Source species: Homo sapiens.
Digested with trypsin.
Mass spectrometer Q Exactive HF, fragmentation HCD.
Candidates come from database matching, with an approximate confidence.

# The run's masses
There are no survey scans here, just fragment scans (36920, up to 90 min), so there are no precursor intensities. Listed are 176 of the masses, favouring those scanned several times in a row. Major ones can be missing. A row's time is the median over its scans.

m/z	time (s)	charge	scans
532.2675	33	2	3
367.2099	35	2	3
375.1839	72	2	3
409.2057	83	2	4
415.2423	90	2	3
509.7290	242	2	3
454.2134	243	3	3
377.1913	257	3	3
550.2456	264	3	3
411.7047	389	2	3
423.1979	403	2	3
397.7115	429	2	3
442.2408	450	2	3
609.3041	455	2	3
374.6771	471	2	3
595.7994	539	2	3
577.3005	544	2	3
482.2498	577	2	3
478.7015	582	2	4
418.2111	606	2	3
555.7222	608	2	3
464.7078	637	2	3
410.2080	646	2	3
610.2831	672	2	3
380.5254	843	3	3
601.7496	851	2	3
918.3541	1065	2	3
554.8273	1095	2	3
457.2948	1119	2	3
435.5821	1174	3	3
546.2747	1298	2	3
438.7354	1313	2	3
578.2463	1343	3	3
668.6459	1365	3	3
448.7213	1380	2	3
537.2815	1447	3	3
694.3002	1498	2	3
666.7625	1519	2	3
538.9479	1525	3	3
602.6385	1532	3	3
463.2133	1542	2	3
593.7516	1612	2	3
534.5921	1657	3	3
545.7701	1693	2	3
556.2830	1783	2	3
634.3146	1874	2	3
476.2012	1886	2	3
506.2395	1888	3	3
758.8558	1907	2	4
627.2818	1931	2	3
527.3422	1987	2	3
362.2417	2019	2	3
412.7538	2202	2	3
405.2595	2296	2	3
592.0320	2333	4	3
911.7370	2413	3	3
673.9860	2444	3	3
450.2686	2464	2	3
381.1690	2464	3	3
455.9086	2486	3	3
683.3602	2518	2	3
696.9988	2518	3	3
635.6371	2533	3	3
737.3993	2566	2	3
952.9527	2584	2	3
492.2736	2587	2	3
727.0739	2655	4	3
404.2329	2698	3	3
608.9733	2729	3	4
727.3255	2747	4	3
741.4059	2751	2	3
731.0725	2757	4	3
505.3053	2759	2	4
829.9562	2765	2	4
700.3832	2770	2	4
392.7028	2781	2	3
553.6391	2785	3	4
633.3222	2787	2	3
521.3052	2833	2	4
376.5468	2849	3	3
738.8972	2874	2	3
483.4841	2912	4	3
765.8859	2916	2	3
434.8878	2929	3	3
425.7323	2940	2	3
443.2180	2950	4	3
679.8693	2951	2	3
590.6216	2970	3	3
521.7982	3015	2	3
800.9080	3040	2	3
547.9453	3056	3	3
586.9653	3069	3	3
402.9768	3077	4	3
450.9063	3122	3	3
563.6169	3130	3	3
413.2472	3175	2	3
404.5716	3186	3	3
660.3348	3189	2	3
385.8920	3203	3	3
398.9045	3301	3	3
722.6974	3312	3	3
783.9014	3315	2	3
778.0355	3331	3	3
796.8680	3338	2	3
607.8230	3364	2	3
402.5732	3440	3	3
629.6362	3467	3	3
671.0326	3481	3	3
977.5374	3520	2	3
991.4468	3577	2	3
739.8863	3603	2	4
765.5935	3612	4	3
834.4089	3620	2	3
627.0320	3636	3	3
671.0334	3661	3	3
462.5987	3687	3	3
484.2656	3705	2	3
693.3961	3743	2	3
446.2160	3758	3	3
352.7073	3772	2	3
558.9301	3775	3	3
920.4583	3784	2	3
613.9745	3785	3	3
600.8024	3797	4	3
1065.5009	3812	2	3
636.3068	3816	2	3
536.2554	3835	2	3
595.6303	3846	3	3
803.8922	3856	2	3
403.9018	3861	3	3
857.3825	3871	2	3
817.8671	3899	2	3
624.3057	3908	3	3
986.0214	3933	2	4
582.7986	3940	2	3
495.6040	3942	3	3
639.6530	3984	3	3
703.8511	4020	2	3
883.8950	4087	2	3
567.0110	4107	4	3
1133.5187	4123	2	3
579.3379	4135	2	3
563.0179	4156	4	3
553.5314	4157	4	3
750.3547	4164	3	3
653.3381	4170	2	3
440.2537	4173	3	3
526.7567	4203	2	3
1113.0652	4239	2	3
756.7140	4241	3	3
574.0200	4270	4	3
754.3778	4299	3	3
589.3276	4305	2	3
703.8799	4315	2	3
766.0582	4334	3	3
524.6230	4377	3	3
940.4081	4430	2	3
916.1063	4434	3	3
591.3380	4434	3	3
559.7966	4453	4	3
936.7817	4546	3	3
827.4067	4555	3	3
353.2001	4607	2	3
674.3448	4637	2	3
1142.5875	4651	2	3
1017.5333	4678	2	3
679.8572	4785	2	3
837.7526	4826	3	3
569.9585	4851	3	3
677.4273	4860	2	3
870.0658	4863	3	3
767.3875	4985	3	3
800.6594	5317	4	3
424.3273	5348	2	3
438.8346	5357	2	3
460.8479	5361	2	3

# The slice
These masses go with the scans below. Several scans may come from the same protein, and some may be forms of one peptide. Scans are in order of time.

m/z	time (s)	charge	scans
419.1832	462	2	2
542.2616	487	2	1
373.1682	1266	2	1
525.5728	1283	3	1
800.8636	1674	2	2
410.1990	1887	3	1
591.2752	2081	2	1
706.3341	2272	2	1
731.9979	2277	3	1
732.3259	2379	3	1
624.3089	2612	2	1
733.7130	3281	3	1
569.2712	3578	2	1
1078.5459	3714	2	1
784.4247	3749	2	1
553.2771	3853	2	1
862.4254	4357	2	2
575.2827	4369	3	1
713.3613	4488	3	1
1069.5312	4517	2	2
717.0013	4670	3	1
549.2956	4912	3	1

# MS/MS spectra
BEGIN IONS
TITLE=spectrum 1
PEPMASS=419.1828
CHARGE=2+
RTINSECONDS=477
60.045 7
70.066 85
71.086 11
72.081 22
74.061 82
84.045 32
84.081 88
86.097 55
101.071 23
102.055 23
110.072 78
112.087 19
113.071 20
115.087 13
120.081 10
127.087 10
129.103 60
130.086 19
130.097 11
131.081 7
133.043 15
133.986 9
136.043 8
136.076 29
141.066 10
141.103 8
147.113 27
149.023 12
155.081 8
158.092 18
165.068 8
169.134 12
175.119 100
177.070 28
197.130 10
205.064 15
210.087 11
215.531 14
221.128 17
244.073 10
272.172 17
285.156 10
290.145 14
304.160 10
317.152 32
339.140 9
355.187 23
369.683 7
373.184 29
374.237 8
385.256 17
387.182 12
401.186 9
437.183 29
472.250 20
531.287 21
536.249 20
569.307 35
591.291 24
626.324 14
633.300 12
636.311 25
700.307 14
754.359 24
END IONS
Ions assigned:
m/z 175.119: y1 +R
m/z 290.145: y2 +D
m/z 437.183: y3 +M[+15.9949]
m/z 536.249: y4 +V
m/z 633.300: y5 +P
m/z 317.152: y5^2
m/z 205.064: b2 +M[+15.9949]G
m/z 401.186: b4 +PV
m/z 158.092: y1-NH3
m/z 373.184: y3-CH4SO
m/z 472.250: y4-CH4SO
m/z 569.307: y5-CH4SO
m/z 285.156: y5-CH4SO^2
m/z 626.324: y6-CH4SO
m/z 141.066: b2-CH4SO
m/z 177.070: a2
m/z 387.182: prec-CH4SO^2
m/z 70.066: imm P
m/z 72.081: imm V
m/z 112.087: imm R-NH3
Best match: M[+15.9949]GPVM[+15.9949]DR - confident, 99%
From: Heterogeneous nuclear ribonucleoprotein M (HNRNPM, P52272)

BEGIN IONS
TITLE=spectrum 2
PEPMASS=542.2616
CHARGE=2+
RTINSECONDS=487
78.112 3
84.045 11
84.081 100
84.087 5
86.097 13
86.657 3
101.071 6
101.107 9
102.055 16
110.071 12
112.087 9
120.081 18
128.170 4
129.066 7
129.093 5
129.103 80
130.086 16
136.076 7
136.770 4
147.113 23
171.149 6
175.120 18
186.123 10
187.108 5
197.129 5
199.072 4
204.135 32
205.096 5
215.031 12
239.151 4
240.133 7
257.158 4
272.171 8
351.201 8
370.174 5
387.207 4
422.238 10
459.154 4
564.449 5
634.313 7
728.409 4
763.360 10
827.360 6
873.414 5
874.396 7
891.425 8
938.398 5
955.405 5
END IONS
Ions assigned:
m/z 147.113: y1 +K
m/z 204.135: y2 +G
m/z 351.201: y3 +F
m/z 422.238: y4 +A
m/z 827.360: y7 +EM[+15.9949]E
m/z 955.405: y8 +Q
m/z 257.158: b2 +KQ
m/z 129.103: y1-H2O
m/z 130.086: y1-NH3
m/z 186.123: y2-H2O
m/z 187.108: y2-NH3
m/z 634.313: y6-CH4SO
m/z 763.360: y7-CH4SO
m/z 938.398: y8-NH3
m/z 239.151: b2-H2O
m/z 240.133: b2-NH3
m/z 101.107: a1
m/z 84.045: imm E-H2O
m/z 84.081: imm K-NH3
m/z 101.071: imm Q
m/z 102.055: imm E
m/z 120.081: imm F
Best match: KQEM[+15.9949]EAFGK - confident, 99%
From: Spectrin beta chain, non-erythrocytic 2 (SPTBN2, O15020)

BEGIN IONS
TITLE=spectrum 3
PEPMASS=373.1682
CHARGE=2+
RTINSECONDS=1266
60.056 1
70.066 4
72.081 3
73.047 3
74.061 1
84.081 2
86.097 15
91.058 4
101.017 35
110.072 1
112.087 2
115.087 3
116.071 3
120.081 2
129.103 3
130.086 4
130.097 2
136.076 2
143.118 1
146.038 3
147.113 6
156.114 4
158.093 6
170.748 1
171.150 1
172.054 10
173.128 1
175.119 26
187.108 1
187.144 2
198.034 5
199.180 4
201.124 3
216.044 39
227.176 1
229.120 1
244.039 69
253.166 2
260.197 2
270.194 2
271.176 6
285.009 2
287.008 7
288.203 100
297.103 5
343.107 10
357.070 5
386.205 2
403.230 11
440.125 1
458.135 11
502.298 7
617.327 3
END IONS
Ions assigned: nothing assigned
Best match: no reliable match

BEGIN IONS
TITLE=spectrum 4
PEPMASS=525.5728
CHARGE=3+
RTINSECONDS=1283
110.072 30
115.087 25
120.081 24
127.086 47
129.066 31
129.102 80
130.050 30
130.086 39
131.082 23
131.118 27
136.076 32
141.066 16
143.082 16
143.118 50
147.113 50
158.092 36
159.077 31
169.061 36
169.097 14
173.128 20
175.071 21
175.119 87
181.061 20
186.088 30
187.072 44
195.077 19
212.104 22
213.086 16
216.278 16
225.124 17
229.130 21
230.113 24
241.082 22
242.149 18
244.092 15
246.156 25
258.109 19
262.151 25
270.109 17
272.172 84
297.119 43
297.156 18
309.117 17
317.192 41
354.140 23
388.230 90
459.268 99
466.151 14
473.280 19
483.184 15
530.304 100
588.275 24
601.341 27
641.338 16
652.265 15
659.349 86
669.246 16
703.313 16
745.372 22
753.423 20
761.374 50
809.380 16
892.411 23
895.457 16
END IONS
Ions assigned:
m/z 175.119: y1 +R
m/z 246.156: y2 +A
m/z 317.192: y3 +A
m/z 388.230: y4 +A
m/z 459.268: y5 +A
m/z 530.304: y6 +A
m/z 659.349: y7 +E
m/z 187.072: b2 +EG
m/z 158.092: y1-NH3
m/z 229.130: y2-NH3
m/z 641.338: y7-H2O
m/z 169.061: b2-H2O
m/z 297.119: b3-H2O
m/z 354.140: b4-H2O
m/z 483.184: b5-H2O
m/z 669.246: b7-H2O
m/z 159.077: a2
m/z 244.092: int GEG
Best match: EGQGEGETQEAAAAAR - confident, 99%
From: Epiplakin (EPPK1, P58107)

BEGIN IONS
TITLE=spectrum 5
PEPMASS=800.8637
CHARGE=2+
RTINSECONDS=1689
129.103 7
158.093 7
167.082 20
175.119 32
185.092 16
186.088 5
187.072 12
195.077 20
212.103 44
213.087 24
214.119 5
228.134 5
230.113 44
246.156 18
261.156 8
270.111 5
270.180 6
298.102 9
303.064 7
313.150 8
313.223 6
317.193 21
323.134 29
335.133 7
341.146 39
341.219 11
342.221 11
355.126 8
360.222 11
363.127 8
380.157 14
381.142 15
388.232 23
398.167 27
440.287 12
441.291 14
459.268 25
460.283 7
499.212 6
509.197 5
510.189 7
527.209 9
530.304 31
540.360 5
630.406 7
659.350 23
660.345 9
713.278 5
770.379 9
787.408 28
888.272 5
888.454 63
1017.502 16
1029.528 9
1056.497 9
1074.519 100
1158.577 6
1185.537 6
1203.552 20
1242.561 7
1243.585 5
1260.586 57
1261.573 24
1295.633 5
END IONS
Against scan 4, the neutral mass is about 26.02 Da heavier. The peaks in common include scan 4's y1, y2, y3, y4, y5, y6 and y7. Moved by the same mass: scan 4's b2 to 213.087.
Ions assigned:
m/z 175.119: y1 +R
m/z 246.156: y2 +A
m/z 317.193: y3 +A
m/z 388.232: y4 +A
m/z 459.268: y5 +A
m/z 530.304: y6 +A
m/z 659.350: y7 +E
m/z 787.408: y8 +Q
m/z 888.454: y9 +T
m/z 1017.502: y10 +E
m/z 1074.519: y11 +G
m/z 1203.552: y12 +E
m/z 1260.586: y13 +G
m/z 213.087: b2 +[+26.0157]-EG
m/z 341.146: b3 +Q
m/z 398.167: b4 +G
m/z 527.209: b5 +E
m/z 713.278: b7 +GE
m/z 158.093: y1-NH3
m/z 770.379: y8-NH3
m/z 1242.561: y13-H2O
m/z 195.077: b2-H2O
m/z 323.134: b3-H2O
m/z 380.157: b4-H2O
m/z 381.142: b4-NH3
m/z 509.197: b5-H2O
m/z 510.189: b5-NH3
m/z 185.092: a2
m/z 313.150: a3
m/z 499.212: a5
m/z 186.088: int GQ
m/z 187.072: int GE
m/z 212.103: int TQ-H2O
m/z 214.119: int AAA
m/z 230.113: int TQ
Best match: [+26.0157]-EGQGEGETQEAAAAAR - leaning, 75%
From: Epiplakin (EPPK1, P58107), if the peptide is right

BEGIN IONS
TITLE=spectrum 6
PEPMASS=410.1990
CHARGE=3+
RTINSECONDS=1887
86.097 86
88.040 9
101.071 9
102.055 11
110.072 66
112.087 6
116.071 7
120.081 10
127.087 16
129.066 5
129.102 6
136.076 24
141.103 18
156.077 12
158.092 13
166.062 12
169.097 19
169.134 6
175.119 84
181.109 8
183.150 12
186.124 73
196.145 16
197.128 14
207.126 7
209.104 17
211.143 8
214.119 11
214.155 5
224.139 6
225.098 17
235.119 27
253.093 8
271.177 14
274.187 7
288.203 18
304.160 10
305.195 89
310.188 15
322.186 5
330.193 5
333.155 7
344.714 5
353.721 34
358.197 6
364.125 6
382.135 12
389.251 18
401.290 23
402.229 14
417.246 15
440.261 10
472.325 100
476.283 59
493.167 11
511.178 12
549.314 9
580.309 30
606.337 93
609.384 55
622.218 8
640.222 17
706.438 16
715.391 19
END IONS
Ions assigned: nothing assigned
Best match: no reliable match

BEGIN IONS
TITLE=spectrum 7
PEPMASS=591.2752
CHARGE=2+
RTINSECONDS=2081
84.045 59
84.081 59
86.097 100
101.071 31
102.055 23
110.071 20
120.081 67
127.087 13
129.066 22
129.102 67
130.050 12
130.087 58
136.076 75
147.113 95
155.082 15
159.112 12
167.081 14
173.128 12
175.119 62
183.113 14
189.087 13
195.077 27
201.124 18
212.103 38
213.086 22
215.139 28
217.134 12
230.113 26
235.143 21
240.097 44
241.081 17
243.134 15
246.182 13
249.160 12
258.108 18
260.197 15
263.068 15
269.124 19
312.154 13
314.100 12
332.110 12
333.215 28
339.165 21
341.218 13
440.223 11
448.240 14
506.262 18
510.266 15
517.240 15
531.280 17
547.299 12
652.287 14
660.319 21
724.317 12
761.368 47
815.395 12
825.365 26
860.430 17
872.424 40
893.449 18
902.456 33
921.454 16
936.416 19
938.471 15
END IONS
Ions assigned:
m/z 147.113: y1 +K
m/z 246.182: y2 +V
m/z 333.215: y3 +S
m/z 448.240: y4 +D
m/z 724.317: y6 +EM[+15.9949]
m/z 825.365: y7 +T
m/z 258.108: b2 +QE
m/z 129.102: y1-H2O
m/z 130.087: y1-NH3
m/z 531.280: y5-CH4SO
m/z 660.319: y6-CH4SO
m/z 761.368: y7-CH4SO
m/z 860.430: y8-CH4SO
m/z 240.097: b2-H2O
m/z 241.081: b2-NH3
m/z 339.165: b3-H2O
m/z 101.071: a1
m/z 230.113: a2
m/z 84.045: imm E-H2O
m/z 84.081: imm K-NH3
m/z 102.055: imm E
Best match: QEVTEM[+15.9949]DSVK - fairly confident, 90%
From: Epiplakin (EPPK1, P58107)

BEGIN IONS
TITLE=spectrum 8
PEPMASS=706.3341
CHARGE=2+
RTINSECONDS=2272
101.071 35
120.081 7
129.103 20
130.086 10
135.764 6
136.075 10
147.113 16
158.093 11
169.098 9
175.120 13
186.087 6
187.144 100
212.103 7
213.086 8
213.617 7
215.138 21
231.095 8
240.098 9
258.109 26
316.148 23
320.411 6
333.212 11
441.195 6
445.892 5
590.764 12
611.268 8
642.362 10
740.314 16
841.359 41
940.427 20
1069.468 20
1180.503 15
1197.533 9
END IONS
Ions assigned:
m/z 147.113: y1 +K
m/z 333.212: y3 +SV
m/z 611.268: y5 +M[+31.9898]D
m/z 740.314: y6 +E
m/z 841.359: y7 +T
m/z 940.427: y8 +V
m/z 1069.468: y9 +E
m/z 1197.533: y10 +Q
m/z 215.138: b2 +TL
m/z 129.103: y1-H2O
m/z 130.086: y1-NH3
m/z 1180.503: y10-NH3
m/z 187.144: a2
m/z 213.086: int TE-H2O
m/z 231.095: int TE
m/z 240.098: int QE-H2O
m/z 258.109: int QE
m/z 101.071: imm Q
Best match: TLQEVTEM[+31.9898]DSVK - fairly confident, 85%
From: Epiplakin (EPPK1, P58107)

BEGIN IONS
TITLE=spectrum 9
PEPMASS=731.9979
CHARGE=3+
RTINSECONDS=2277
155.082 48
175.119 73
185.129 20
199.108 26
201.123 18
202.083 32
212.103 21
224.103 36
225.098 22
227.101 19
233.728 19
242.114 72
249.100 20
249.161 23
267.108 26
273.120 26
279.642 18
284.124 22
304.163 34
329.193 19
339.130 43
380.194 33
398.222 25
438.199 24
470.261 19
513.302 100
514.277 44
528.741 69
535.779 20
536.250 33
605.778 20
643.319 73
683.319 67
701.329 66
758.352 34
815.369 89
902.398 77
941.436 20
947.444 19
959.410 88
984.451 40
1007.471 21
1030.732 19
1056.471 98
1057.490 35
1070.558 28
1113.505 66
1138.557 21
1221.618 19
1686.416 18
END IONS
Ions assigned:
m/z 175.119: y1 +R
m/z 329.193: y3 +GP
m/z 514.277: y5 +AN
m/z 643.319: y6 +E
m/z 758.352: y7 +D
m/z 815.369: y8 +G
m/z 902.398: y9 +S
m/z 959.410: y10 +G
m/z 1056.471: y11 +P
m/z 528.741: y11^2
m/z 1113.505: y12 +G
m/z 605.778: y13^2 +P
m/z 380.194: b3 +LEH
m/z 701.329: b6 +SSF
m/z 984.451: b9 +PEG
m/z 536.250: b5-H2O
m/z 683.319: b6-H2O
m/z 155.082: int GP
m/z 202.083: int GSG
m/z 212.103: int GPG
m/z 224.103: int PGS-H2O
m/z 225.098: int HS
m/z 242.114: int PGS
m/z 249.100: int EH-H2O
m/z 267.108: int EH
m/z 284.124: int PEG
m/z 438.199: int PEGPG
Best match: LEHSSFPEGPGPGSGDEANGPR - confident, 99%
From: Spectrin beta chain, non-erythrocytic 2 (SPTBN2, O15020)

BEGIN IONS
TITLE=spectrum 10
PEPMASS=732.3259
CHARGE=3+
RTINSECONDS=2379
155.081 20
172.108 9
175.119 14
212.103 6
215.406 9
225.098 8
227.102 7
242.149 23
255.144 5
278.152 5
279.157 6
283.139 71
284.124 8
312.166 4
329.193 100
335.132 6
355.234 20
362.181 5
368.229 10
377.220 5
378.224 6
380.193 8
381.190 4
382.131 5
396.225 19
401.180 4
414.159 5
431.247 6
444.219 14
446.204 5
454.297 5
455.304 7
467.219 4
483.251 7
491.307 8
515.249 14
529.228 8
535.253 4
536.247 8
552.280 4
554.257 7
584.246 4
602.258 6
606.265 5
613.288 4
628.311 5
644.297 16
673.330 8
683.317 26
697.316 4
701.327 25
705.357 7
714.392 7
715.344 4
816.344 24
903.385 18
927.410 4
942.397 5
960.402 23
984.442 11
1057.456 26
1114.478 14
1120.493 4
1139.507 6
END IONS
Relative to scan 9, this peptide measures about 0.98 Da heavier. Recurring here: that scan's b3, b6, b9, y1 and y3. Moved by the same mass: scan 9's y5 to 515.249, y6 to 644.297, y8 to 816.344, y9 to 903.385, y10 to 960.402.
Ions assigned:
m/z 175.119: y1 +R
m/z 329.193: y3 +GP
m/z 444.219: y4 +N[+0.9840]
m/z 515.249: y5 +A
m/z 644.297: y6 +E
m/z 816.344: y8 +GD
m/z 903.385: y9 +S
m/z 960.402: y10 +G
m/z 1057.456: y11 +P
m/z 529.228: y11^2
m/z 1114.478: y12 +G
m/z 606.265: y13^2 +P
m/z 380.193: b3 +LEH
m/z 467.219: b4 +S
m/z 554.257: b5 +S
m/z 701.327: b6 +F
m/z 927.410: b8 +PE
m/z 984.442: b9 +G
m/z 255.144: y2-NH3
m/z 312.166: y3-NH3
m/z 942.397: y10-H2O
m/z 362.181: b3-H2O
m/z 536.247: b5-H2O
m/z 683.317: b6-H2O
m/z 1120.493: b11-H2O
m/z 673.330: a6
m/z 155.081: int GP
m/z 212.103: int GPG
m/z 225.098: int HS
m/z 227.102: int PE
m/z 284.124: int PEG
m/z 414.159: int PGSGD
m/z 535.253: int PEGPGP
Best match: LEHSSFPEGPGPGSGDEAN[+0.9840]GPR - confident, 99%
From: Spectrin beta chain, non-erythrocytic 2 (SPTBN2, O15020)

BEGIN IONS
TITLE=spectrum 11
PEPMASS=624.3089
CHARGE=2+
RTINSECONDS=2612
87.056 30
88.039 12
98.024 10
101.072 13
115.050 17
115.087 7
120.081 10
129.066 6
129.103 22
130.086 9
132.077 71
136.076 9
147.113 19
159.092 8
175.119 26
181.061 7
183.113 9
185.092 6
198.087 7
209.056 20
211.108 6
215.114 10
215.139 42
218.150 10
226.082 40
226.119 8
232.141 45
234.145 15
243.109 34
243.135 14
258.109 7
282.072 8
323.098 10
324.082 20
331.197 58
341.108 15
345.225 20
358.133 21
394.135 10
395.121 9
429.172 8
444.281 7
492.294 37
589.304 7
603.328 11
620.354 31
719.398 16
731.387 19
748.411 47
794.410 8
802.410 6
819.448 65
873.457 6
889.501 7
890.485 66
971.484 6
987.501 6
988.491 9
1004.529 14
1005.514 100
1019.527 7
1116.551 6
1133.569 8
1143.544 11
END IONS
Ions assigned:
m/z 175.119: y1 +R
m/z 232.141: y2 +G
m/z 345.225: y3 +L
m/z 492.294: y4 +F
m/z 620.354: y5 +Q
m/z 748.411: y6 +Q
m/z 819.448: y7 +A
m/z 890.485: y8 +A
m/z 1005.514: y9 +D
m/z 1133.569: y10 +Q
m/z 243.109: b2 +NQ
m/z 358.133: b3 +D
m/z 429.172: b4 +A
m/z 603.328: y5-NH3
m/z 731.387: y6-NH3
m/z 873.457: y8-NH3
m/z 987.501: y9-H2O
m/z 988.491: y9-NH3
m/z 1116.551: y10-NH3
m/z 226.082: b2-NH3
m/z 341.108: b3-NH3
m/z 87.056: a1
m/z 215.114: a2
m/z 258.109: int DAA
m/z 88.039: imm D
m/z 101.072: imm Q
m/z 120.081: imm F
Best match: NQDAAQQFLGR - confident, 99%
From: Spectrin beta chain, non-erythrocytic 2 (SPTBN2, O15020)

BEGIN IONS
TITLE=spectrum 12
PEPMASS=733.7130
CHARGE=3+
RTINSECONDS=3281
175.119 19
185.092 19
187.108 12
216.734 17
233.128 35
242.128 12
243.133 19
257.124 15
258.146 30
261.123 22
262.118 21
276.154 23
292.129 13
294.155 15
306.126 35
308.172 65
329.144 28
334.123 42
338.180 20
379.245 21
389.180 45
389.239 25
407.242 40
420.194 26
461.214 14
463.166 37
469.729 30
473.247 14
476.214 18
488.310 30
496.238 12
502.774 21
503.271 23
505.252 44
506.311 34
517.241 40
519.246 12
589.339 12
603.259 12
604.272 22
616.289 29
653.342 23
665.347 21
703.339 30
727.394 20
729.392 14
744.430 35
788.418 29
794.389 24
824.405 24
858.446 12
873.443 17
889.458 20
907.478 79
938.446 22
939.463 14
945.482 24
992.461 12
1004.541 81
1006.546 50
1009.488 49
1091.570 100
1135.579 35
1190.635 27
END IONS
Ions assigned:
m/z 276.154: y2 +EK
m/z 389.239: y3 +I
m/z 488.310: y4 +V
m/z 744.430: y6 +QQ
m/z 907.478: y7 +Y
m/z 1004.541: y8 +P
m/z 502.774: y8^2
m/z 1091.570: y9 +S
m/z 1190.635: y10 +V
m/z 308.172: b3 +LGH
m/z 407.242: b4 +V
m/z 506.311: b5 +V
m/z 653.342: b6 +M[+15.9949]
m/z 824.405: b8 +GN
m/z 938.446: b9 +N
m/z 469.729: b9^2
m/z 1009.488: b10 +A
m/z 505.252: b10^2
m/z 258.146: y2-H2O
m/z 727.394: y6-NH3
m/z 461.214: b9-NH3^2
m/z 992.461: b10-NH3
m/z 496.238: b10-H2O^2
m/z 379.245: a4
m/z 185.092: int SP
m/z 187.108: int VS
m/z 233.128: int PY-CO
m/z 243.133: int IE
m/z 257.124: int QQ
m/z 261.123: int PY
m/z 292.129: int YQ
m/z 294.155: int GHV
m/z 389.180: int PYQ
m/z 476.214: int SPYQ
m/z 517.241: int PYQQ
m/z 729.392: int PYQQVI
m/z 503.271: y8^2 M+1
Best match: LGHVVM[+15.9949]GNNAVSPYQQVIEK - confident, 99%
From: Eukaryotic translation initiation factor 3 subunit E (EIF3E, P60228)

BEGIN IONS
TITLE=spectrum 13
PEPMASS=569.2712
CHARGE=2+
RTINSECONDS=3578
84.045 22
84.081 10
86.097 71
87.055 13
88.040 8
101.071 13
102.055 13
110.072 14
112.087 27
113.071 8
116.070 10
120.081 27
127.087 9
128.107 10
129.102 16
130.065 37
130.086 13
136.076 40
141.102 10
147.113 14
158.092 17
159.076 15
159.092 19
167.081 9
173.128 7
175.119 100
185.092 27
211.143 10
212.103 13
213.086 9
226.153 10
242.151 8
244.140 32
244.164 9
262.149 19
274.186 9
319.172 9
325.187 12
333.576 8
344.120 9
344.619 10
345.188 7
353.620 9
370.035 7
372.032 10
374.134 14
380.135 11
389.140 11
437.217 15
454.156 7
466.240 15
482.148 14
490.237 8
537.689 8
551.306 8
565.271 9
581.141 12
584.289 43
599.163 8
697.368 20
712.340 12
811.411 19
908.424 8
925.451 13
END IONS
Ions assigned:
m/z 175.119: y1 +R
m/z 274.186: y2 +V
m/z 437.217: y3 +M[+31.9898]
m/z 584.289: y4 +F
m/z 697.368: y5 +L
m/z 811.411: y6 +N
m/z 925.451: y7 +N
m/z 213.086: b2 +DP
m/z 158.092: y1-NH3
m/z 908.424: y7-NH3
m/z 88.040: a1
m/z 185.092: a2
m/z 86.097: imm L/I
m/z 87.055: imm N
m/z 112.087: imm R-NH3
m/z 120.081: imm F
Best match: DPNNLFM[+31.9898]VR - fairly confident, 90%
From: 26S proteasome non-ATPase regulatory subunit 2 (PSMD2, Q13200)

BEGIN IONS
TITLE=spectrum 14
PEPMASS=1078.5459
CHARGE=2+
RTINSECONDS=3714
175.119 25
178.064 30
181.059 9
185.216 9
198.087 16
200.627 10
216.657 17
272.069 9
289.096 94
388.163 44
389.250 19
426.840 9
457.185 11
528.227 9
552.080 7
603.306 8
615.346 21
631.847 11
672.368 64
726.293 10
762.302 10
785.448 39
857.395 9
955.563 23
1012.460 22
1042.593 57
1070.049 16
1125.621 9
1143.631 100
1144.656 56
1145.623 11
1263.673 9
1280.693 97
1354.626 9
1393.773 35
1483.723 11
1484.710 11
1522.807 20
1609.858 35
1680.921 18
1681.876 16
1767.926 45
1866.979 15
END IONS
Ions assigned:
m/z 175.119: y1 +R
m/z 389.250: y3 +TL
m/z 615.346: y5 +PE
m/z 672.368: y6 +G
m/z 785.448: y7 +L
m/z 955.563: y9 +GI
m/z 1042.593: y10 +S
m/z 1143.631: y11 +T
m/z 1280.693: y12 +H
m/z 1393.773: y13 +L
m/z 1522.807: y14 +E
m/z 1609.858: y15 +S
m/z 1680.921: y16 +A
m/z 1767.926: y17 +S
m/z 1866.979: y18 +V
m/z 289.096: b2 +C[+57.0215]Q
m/z 388.163: b3 +V
m/z 762.302: b7
m/z 1012.460: b9 +LH
m/z 1483.723: b14
m/z 1125.621: y11-H2O
m/z 1263.673: y12-NH3
m/z 631.847: y12-H2O^2
m/z 272.069: b2-NH3
m/z 457.185: b4-H2O
m/z 528.227: b5-H2O
m/z 857.395: b8-H2O
Best match: C[+57.0215]QVSASELHTSGILGPETLR as its M+1 isotope - confident, 99%
From: Epiplakin (EPPK1, P58107)

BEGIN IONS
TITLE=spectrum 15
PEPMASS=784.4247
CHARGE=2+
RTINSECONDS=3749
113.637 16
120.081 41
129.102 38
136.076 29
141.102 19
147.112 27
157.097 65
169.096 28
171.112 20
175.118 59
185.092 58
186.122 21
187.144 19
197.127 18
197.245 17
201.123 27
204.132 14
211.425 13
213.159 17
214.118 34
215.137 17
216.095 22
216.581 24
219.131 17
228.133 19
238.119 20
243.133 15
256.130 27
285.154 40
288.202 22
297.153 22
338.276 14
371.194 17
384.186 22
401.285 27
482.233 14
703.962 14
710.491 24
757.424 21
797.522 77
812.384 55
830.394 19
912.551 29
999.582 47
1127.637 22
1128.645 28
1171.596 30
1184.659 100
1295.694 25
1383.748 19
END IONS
Ions assigned:
m/z 175.118: y1 +R
m/z 288.202: y2 +L
m/z 401.285: y3 +L
m/z 710.491: y6 +PIV
m/z 797.522: y7 +S
m/z 912.551: y8 +D
m/z 999.582: y9 +S
m/z 1127.637: y10 +Q
m/z 1184.659: y11 +G
m/z 1383.748: y13 +AQ
m/z 185.092: b2 +SP
m/z 256.130: b3 +A
m/z 384.186: b4 +Q
m/z 1295.694: y12-NH3
m/z 238.119: b3-H2O
m/z 157.097: a2
m/z 228.133: a3
m/z 141.102: int PA-CO
m/z 169.096: int PA
m/z 213.159: int IV
m/z 216.095: int QS
m/z 297.153: int PAQ
m/z 482.233: int PAQGQ
m/z 1128.645: y10 M+1
Best match: SPAQGQSDSPIVLLR - confident, 99%
From: Cilia- and flagella-associated protein 45 (CFAP45, Q9UL16)

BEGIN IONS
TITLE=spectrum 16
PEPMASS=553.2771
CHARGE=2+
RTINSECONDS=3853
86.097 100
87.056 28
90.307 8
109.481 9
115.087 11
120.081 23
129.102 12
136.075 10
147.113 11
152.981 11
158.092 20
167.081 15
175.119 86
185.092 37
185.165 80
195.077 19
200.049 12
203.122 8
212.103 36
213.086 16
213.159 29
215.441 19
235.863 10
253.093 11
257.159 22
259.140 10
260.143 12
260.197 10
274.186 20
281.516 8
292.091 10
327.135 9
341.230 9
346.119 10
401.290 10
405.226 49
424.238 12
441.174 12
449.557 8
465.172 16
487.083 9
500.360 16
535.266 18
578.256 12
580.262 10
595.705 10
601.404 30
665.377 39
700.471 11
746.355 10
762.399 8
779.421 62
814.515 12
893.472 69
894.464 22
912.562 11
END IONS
Compared with scan 13, the neutral mass is about 31.99 Da lighter. Shared peaks include scan 13's b2, y1 and y2. Shifted by that mass: that scan's y3 to 405.226, y5 to 665.377, y6 to 779.421, y7 to 893.472.
Ions assigned:
m/z 175.119: y1 +R
m/z 274.186: y2 +V
m/z 405.226: y3 +M
m/z 665.377: y5 +LF
m/z 779.421: y6 +N
m/z 893.472: y7 +N
m/z 213.086: b2 +DP
m/z 327.135: b3 +N
m/z 441.174: b4 +N
m/z 158.092: y1-NH3
m/z 257.159: y2-NH3
m/z 535.266: y4-NH3
m/z 762.399: y6-NH3
m/z 195.077: b2-H2O
m/z 185.092: a2
m/z 212.103: int PN
m/z 86.097: imm L/I
m/z 87.056: imm N
m/z 120.081: imm F
Best match: DPNNLFMVR - confident, 99%
From: 26S proteasome non-ATPase regulatory subunit 2 (PSMD2, Q13200)
Probable second peptide in the scan: IPDHDPAPNVTVLLR, 3+, precursor 552.98. Ions: b5 578.256, y5 601.404, y6 700.471, y7 814.515

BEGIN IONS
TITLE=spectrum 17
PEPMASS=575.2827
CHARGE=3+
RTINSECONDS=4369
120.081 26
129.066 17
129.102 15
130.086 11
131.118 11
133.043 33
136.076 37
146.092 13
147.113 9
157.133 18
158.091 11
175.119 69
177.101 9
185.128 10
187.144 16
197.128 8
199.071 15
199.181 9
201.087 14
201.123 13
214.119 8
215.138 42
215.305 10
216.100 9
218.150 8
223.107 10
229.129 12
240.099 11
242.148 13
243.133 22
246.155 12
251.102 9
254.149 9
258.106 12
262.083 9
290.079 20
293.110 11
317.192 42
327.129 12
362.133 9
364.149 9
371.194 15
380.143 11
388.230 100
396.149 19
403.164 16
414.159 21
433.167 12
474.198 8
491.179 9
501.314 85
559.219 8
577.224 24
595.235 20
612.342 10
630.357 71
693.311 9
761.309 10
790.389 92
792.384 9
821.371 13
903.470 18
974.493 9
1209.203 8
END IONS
Ions assigned:
m/z 175.119: y1 +R
m/z 246.155: y2 +A
m/z 317.192: y3 +A
m/z 388.230: y4 +A
m/z 501.314: y5 +L
m/z 630.357: y6 +E
m/z 790.389: y7 +C[+57.0215]
m/z 903.470: y8 +L
m/z 974.493: y9 +A
m/z 243.133: b2 +LE
m/z 371.194: b3 +Q
m/z 821.371: b7
m/z 158.091: y1-NH3
m/z 229.129: y2-NH3
m/z 612.342: y6-H2O
m/z 215.138: a2
m/z 157.133: int AL-CO
m/z 185.128: int AL
m/z 201.087: int EA
m/z 214.119: int AAA
m/z 216.100: int QS
m/z 223.107: int SY-CO
m/z 240.099: int EQ-H2O
m/z 251.102: int SY
m/z 258.106: int EQ
m/z 262.083: int C[+57.0215]E-CO
m/z 290.079: int C[+57.0215]E
m/z 362.133: int SYE-H2O
m/z 364.149: int YEA
m/z 380.143: int SYE
m/z 403.164: int LC[+57.0215]E
m/z 474.198: int EALC[+57.0215]
m/z 133.043: imm C(cam)
m/z 136.076: imm Y
Best match: LEQSYEALC[+57.0215]ELAAAR - confident, 99%
From: Spectrin beta chain, non-erythrocytic 2 (SPTBN2, O15020)

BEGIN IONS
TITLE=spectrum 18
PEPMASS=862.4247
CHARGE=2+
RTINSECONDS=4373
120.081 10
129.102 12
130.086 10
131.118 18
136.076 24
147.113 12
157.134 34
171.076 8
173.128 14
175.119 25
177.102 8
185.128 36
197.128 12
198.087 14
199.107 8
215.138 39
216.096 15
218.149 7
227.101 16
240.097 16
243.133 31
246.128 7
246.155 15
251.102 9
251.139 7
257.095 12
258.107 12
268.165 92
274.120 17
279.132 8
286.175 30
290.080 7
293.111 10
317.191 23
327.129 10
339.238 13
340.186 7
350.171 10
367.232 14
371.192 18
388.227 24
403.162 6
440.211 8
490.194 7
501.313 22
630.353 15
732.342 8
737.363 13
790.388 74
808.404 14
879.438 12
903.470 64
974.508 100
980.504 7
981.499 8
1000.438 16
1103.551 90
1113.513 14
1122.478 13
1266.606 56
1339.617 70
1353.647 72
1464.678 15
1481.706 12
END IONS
Same neutral mass as scan 17, in a different charge state and at about the same time. Shared peaks include that scan's y2, y3, y4, y5, y6, y7, y8 and y9.
Ions assigned:
m/z 175.119: y1 +R
m/z 246.155: y2 +A
m/z 317.191: y3 +A
m/z 388.227: y4 +A
m/z 501.313: y5 +L
m/z 630.353: y6 +E
m/z 790.388: y7 +C[+57.0215]
m/z 903.470: y8 +L
m/z 974.508: y9 +A
m/z 1103.551: y10 +E
m/z 1266.606: y11 +Y
m/z 1353.647: y12 +S
m/z 1481.706: y13 +Q
m/z 243.133: b2 +LE
m/z 371.192: b3 +Q
m/z 1464.678: y13-NH3
m/z 732.342: y13-H2O^2
m/z 440.211: b4-H2O
m/z 215.138: a2
m/z 157.134: int AL-CO
m/z 185.128: int AL
m/z 198.087: int QS-H2O
m/z 216.096: int QS
m/z 240.097: int EQ-H2O
m/z 246.128: int LC[+57.0215]-CO
m/z 251.102: int SY
m/z 258.107: int EQ
m/z 274.120: int LC[+57.0215]
m/z 290.080: int C[+57.0215]E
m/z 293.111: int YE
m/z 403.162: int LC[+57.0215]E
m/z 136.076: imm Y
Best match: LEQSYEALC[+57.0215]ELAAAR - fairly confident, 90%
From: Spectrin beta chain, non-erythrocytic 2 (SPTBN2, O15020)

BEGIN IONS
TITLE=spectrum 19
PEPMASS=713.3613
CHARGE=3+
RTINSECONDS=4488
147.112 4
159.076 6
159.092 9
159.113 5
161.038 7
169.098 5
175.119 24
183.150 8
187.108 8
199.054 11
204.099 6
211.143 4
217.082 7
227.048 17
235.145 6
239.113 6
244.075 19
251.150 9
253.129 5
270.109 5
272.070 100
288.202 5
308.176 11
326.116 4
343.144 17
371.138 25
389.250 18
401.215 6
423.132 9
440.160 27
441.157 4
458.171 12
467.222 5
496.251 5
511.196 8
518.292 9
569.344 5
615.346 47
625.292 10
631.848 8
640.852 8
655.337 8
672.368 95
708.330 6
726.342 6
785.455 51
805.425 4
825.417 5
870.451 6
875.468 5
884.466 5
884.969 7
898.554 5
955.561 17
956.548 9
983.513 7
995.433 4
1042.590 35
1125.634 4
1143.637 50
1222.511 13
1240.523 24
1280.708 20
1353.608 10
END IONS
Ions assigned:
m/z 175.119: y1 +R
m/z 288.202: y2 +L
m/z 389.250: y3 +T
m/z 518.292: y4 +E
m/z 615.346: y5 +P
m/z 308.176: y5^2
m/z 672.368: y6 +G
m/z 785.455: y7 +L
m/z 955.561: y9 +GI
m/z 1042.590: y10 +S
m/z 1143.637: y11 +T
m/z 1280.708: y12 +H
m/z 640.852: y12^2
m/z 805.425: y15^2 +SEL
m/z 884.466: y17^2 +SA
m/z 272.070: b2 +C[+57.0215]Q[-17.0265]
m/z 371.138: b3 +V
m/z 458.171: b4 +S
m/z 995.433: b9
m/z 1240.523: b12 +TSG
m/z 1353.608: b13 +I
m/z 655.337: y6-NH3
m/z 1125.634: y11-H2O
m/z 631.848: y12-H2O^2
m/z 875.468: y17-H2O^2
m/z 440.160: b4-H2O
m/z 511.196: b5-H2O
m/z 1222.511: b12-H2O
m/z 244.075: a2
m/z 343.144: a3
m/z 159.076: int SA
m/z 159.113: int VS-CO
m/z 169.098: int VS-H2O
m/z 187.108: int VS
m/z 217.082: int SE
m/z 239.113: int HT
m/z 251.150: int LH
m/z 467.222: int SELH
m/z 884.969: y17^2 M+1
Best match: C[+57.0215]Q[-17.0265]VSASELHTSGILGPETLR - tentative, 40%
From: Epiplakin (EPPK1, P58107), if the peptide is right

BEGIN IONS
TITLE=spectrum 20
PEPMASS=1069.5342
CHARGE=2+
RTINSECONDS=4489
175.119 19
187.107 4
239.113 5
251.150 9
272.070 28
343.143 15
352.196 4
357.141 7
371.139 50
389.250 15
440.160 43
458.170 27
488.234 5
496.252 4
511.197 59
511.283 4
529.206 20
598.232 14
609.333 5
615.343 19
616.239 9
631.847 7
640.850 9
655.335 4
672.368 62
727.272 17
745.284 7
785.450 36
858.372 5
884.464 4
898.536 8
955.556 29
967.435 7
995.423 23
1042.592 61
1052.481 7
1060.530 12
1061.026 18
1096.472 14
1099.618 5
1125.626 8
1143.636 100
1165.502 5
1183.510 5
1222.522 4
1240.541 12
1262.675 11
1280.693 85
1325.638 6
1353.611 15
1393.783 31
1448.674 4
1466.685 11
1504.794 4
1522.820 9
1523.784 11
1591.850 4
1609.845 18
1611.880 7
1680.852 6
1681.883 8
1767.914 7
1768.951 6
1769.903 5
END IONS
Ions assigned:
m/z 175.119: y1 +R
m/z 389.250: y3 +TL
m/z 615.343: y5 +PE
m/z 672.368: y6 +G
m/z 785.450: y7 +L
m/z 898.536: y8 +I
m/z 955.556: y9 +G
m/z 1042.592: y10 +S
m/z 1143.636: y11 +T
m/z 1280.693: y12 +H
m/z 640.850: y12^2
m/z 1393.783: y13 +L
m/z 1522.820: y14 +E
m/z 1609.845: y15 +S
m/z 1767.914: y17 +SA
m/z 884.464: y17^2
m/z 272.070: b2 +C[+57.0215]Q[-17.0265]
m/z 371.139: b3 +V
m/z 458.170: b4 +S
m/z 529.206: b5 +A
m/z 616.239: b6 +S
m/z 745.284: b7 +E
m/z 858.372: b8 +L
m/z 995.423: b9 +H
m/z 1096.472: b10 +T
m/z 1183.510: b11 +S
m/z 1353.611: b13 +GI
m/z 1466.685: b14 +L
m/z 655.335: y6-NH3
m/z 1125.626: y11-H2O
m/z 1262.675: y12-H2O
m/z 631.847: y12-H2O^2
m/z 1591.850: y15-H2O
m/z 440.160: b4-H2O
m/z 511.197: b5-H2O
m/z 598.232: b6-H2O
m/z 727.272: b7-H2O
m/z 1165.502: b11-H2O
m/z 1222.522: b12-H2O
m/z 1448.674: b14-H2O
m/z 343.143: a3
m/z 967.435: a9
m/z 1060.530: prec-H2O^2
m/z 1061.026: prec-NH3^2
m/z 187.107: int VS
m/z 239.113: int HT
m/z 251.150: int LH
m/z 352.196: int LHT
Best match: C[+57.0215]Q[-17.0265]VSASELHTSGILGPETLR - leaning, 75%
From: Epiplakin (EPPK1, P58107), if the peptide is right

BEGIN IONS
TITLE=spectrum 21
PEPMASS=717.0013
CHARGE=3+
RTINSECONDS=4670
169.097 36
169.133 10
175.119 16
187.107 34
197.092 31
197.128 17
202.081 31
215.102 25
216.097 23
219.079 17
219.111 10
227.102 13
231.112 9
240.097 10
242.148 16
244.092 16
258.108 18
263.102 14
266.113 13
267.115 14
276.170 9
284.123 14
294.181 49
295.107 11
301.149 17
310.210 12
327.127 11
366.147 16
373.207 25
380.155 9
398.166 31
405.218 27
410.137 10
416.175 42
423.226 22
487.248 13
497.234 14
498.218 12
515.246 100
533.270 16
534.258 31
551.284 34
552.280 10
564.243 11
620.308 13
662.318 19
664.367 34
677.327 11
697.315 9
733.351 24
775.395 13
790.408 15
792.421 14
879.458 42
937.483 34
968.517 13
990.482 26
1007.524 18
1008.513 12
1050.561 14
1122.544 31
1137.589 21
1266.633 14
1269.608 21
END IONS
Ions assigned:
m/z 294.181: y2 +FK
m/z 423.226: y3 +E
m/z 551.284: y4 +Q
m/z 664.367: y5 +I
m/z 792.421: y6 +Q
m/z 879.458: y7 +S
m/z 1007.524: y8 +Q
m/z 1122.544: y9 +D
m/z 1269.608: y10 +F
m/z 215.102: b2 +[+42.0106]-AT
m/z 416.175: b4 +SN
m/z 515.246: b5 +V
m/z 662.318: b6 +F
m/z 733.351: b7 +A
m/z 276.170: y2-H2O
m/z 405.218: y3-H2O
m/z 533.270: y4-H2O
m/z 534.258: y4-NH3
m/z 775.395: y6-NH3
m/z 990.482: y8-NH3
m/z 197.092: b2-H2O
m/z 284.123: b3-H2O
m/z 398.166: b4-H2O
m/z 497.234: b5-H2O
m/z 498.218: b5-NH3
m/z 187.107: a2
m/z 487.248: a5
m/z 202.081: int SN
m/z 216.097: int QS
m/z 219.079: int AM[+15.9949]
m/z 219.111: int FA
m/z 240.097: int QE-H2O
m/z 242.148: int QI
m/z 244.092: int DQ
m/z 258.108: int QE
m/z 263.102: int FD
m/z 301.149: int SNV
m/z 366.147: int FAM[+15.9949]
m/z 410.137: int M[+15.9949]FD
Best match: [+42.0106]-ATSNVFAM[+15.9949]FDQSQIQEFK - fairly confident, 90%
From: Myosin regulatory light chain 12A (MYL12A, P19105) (or a close relative)

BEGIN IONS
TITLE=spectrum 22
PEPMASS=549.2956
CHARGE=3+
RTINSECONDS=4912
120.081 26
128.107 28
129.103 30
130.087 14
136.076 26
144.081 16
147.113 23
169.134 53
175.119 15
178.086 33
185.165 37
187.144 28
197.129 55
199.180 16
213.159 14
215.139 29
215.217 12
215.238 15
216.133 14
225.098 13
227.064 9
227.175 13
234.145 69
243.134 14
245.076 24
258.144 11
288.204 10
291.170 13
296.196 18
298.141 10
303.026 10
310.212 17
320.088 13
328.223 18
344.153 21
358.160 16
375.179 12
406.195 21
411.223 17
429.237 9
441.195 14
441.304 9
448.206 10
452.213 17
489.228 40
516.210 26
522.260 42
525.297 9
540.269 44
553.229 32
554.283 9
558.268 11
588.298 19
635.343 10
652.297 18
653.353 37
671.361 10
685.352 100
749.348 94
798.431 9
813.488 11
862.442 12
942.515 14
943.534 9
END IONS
Ions assigned:
m/z 147.113: y1 +K
m/z 234.145: y2 +S
m/z 406.195: y4 +GD
m/z 553.229: y5 +M[+15.9949]
m/z 652.297: y6 +V
m/z 749.348: y7 +P
m/z 375.179: y7^2
m/z 862.442: y8 +L
m/z 245.076: b2 +ED
m/z 671.361: b6
m/z 129.103: y1-H2O
m/z 130.087: y1-NH3
m/z 216.133: y2-H2O
m/z 489.228: y5-CH4SO
m/z 588.298: y6-CH4SO
m/z 685.352: y7-CH4SO
m/z 798.431: y8-CH4SO
m/z 227.064: b2-H2O
m/z 540.269: b5-H2O
m/z 653.353: b6-H2O
m/z 310.212: int LPV
m/z 328.223: int LTL
m/z 429.237: int DVLT
m/z 441.304: int LTLL
m/z 516.210: int PVM[+15.9949]GD
Best match: EDVLTLLLPVM[+15.9949]GDSK - confident, 98%
From: 26S proteasome non-ATPase regulatory subunit 2 (PSMD2, Q13200)

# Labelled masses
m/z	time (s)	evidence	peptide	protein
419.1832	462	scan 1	M[+15.9949]GPVM[+15.9949]DR	HNRNPM
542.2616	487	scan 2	KQEM[+15.9949]EAFGK	SPTBN2
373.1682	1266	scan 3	not assigned	-
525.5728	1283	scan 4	EGQGEGETQEAAAAAR	EPPK1
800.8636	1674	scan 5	[+26.0157]-EGQGEGETQEAAAAAR (uncertain)	EPPK1, if the peptide is right
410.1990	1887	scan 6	not assigned	-
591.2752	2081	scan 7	QEVTEM[+15.9949]DSVK	EPPK1
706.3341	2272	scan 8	TLQEVTEM[+31.9898]DSVK	EPPK1
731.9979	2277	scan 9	LEHSSFPEGPGPGSGDEANGPR	SPTBN2
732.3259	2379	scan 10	LEHSSFPEGPGPGSGDEAN[+0.9840]GPR	SPTBN2
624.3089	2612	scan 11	NQDAAQQFLGR	SPTBN2
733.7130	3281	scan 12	LGHVVM[+15.9949]GNNAVSPYQQVIEK	EIF3E
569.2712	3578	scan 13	DPNNLFM[+31.9898]VR	PSMD2
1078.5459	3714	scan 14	C[+57.0215]QVSASELHTSGILGPETLR as its M+1 isotope	EPPK1
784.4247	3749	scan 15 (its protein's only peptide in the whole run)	SPAQGQSDSPIVLLR	CFAP45 (rests on one peptide)
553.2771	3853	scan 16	DPNNLFMVR	PSMD2
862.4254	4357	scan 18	LEQSYEALC[+57.0215]ELAAAR	SPTBN2
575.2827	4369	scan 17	LEQSYEALC[+57.0215]ELAAAR	SPTBN2
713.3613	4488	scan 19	C[+57.0215]Q[-17.0265]VSASELHTSGILGPETLR (only a guess)	EPPK1, if the peptide is right
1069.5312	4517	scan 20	C[+57.0215]Q[-17.0265]VSASELHTSGILGPETLR (uncertain)	EPPK1, if the peptide is right
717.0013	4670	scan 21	[+42.0106]-ATSNVFAM[+15.9949]FDQSQIQEFK	MYL12A (or a close relative)
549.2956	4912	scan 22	EDVLTLLLPVM[+15.9949]GDSK	PSMD2

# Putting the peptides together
- Scans 2, 9, 10, 11, 17 and 18: 4 peptides of Spectrin beta chain, non-erythrocytic 2 (SPTBN2, O15020). These scans cover residues 619-633, 1263-1273, 2158-2179 and 2228-2236 of its 2390 residues.
- Scans 4, 7, 8 and 14: 4 peptides of Epiplakin (EPPK1, P58107). These scans cover residues 2742-2753, 3150-3165 and 3246-3265 of its 5088 residues. Scans 5, 19 and 20 may belong here too.
- Scans 13, 16 and 22: 2 peptides of 26S proteasome non-ATPase regulatory subunit 2 (PSMD2, Q13200). These scans cover residues 495-509 and 755-763 of its 908 residues.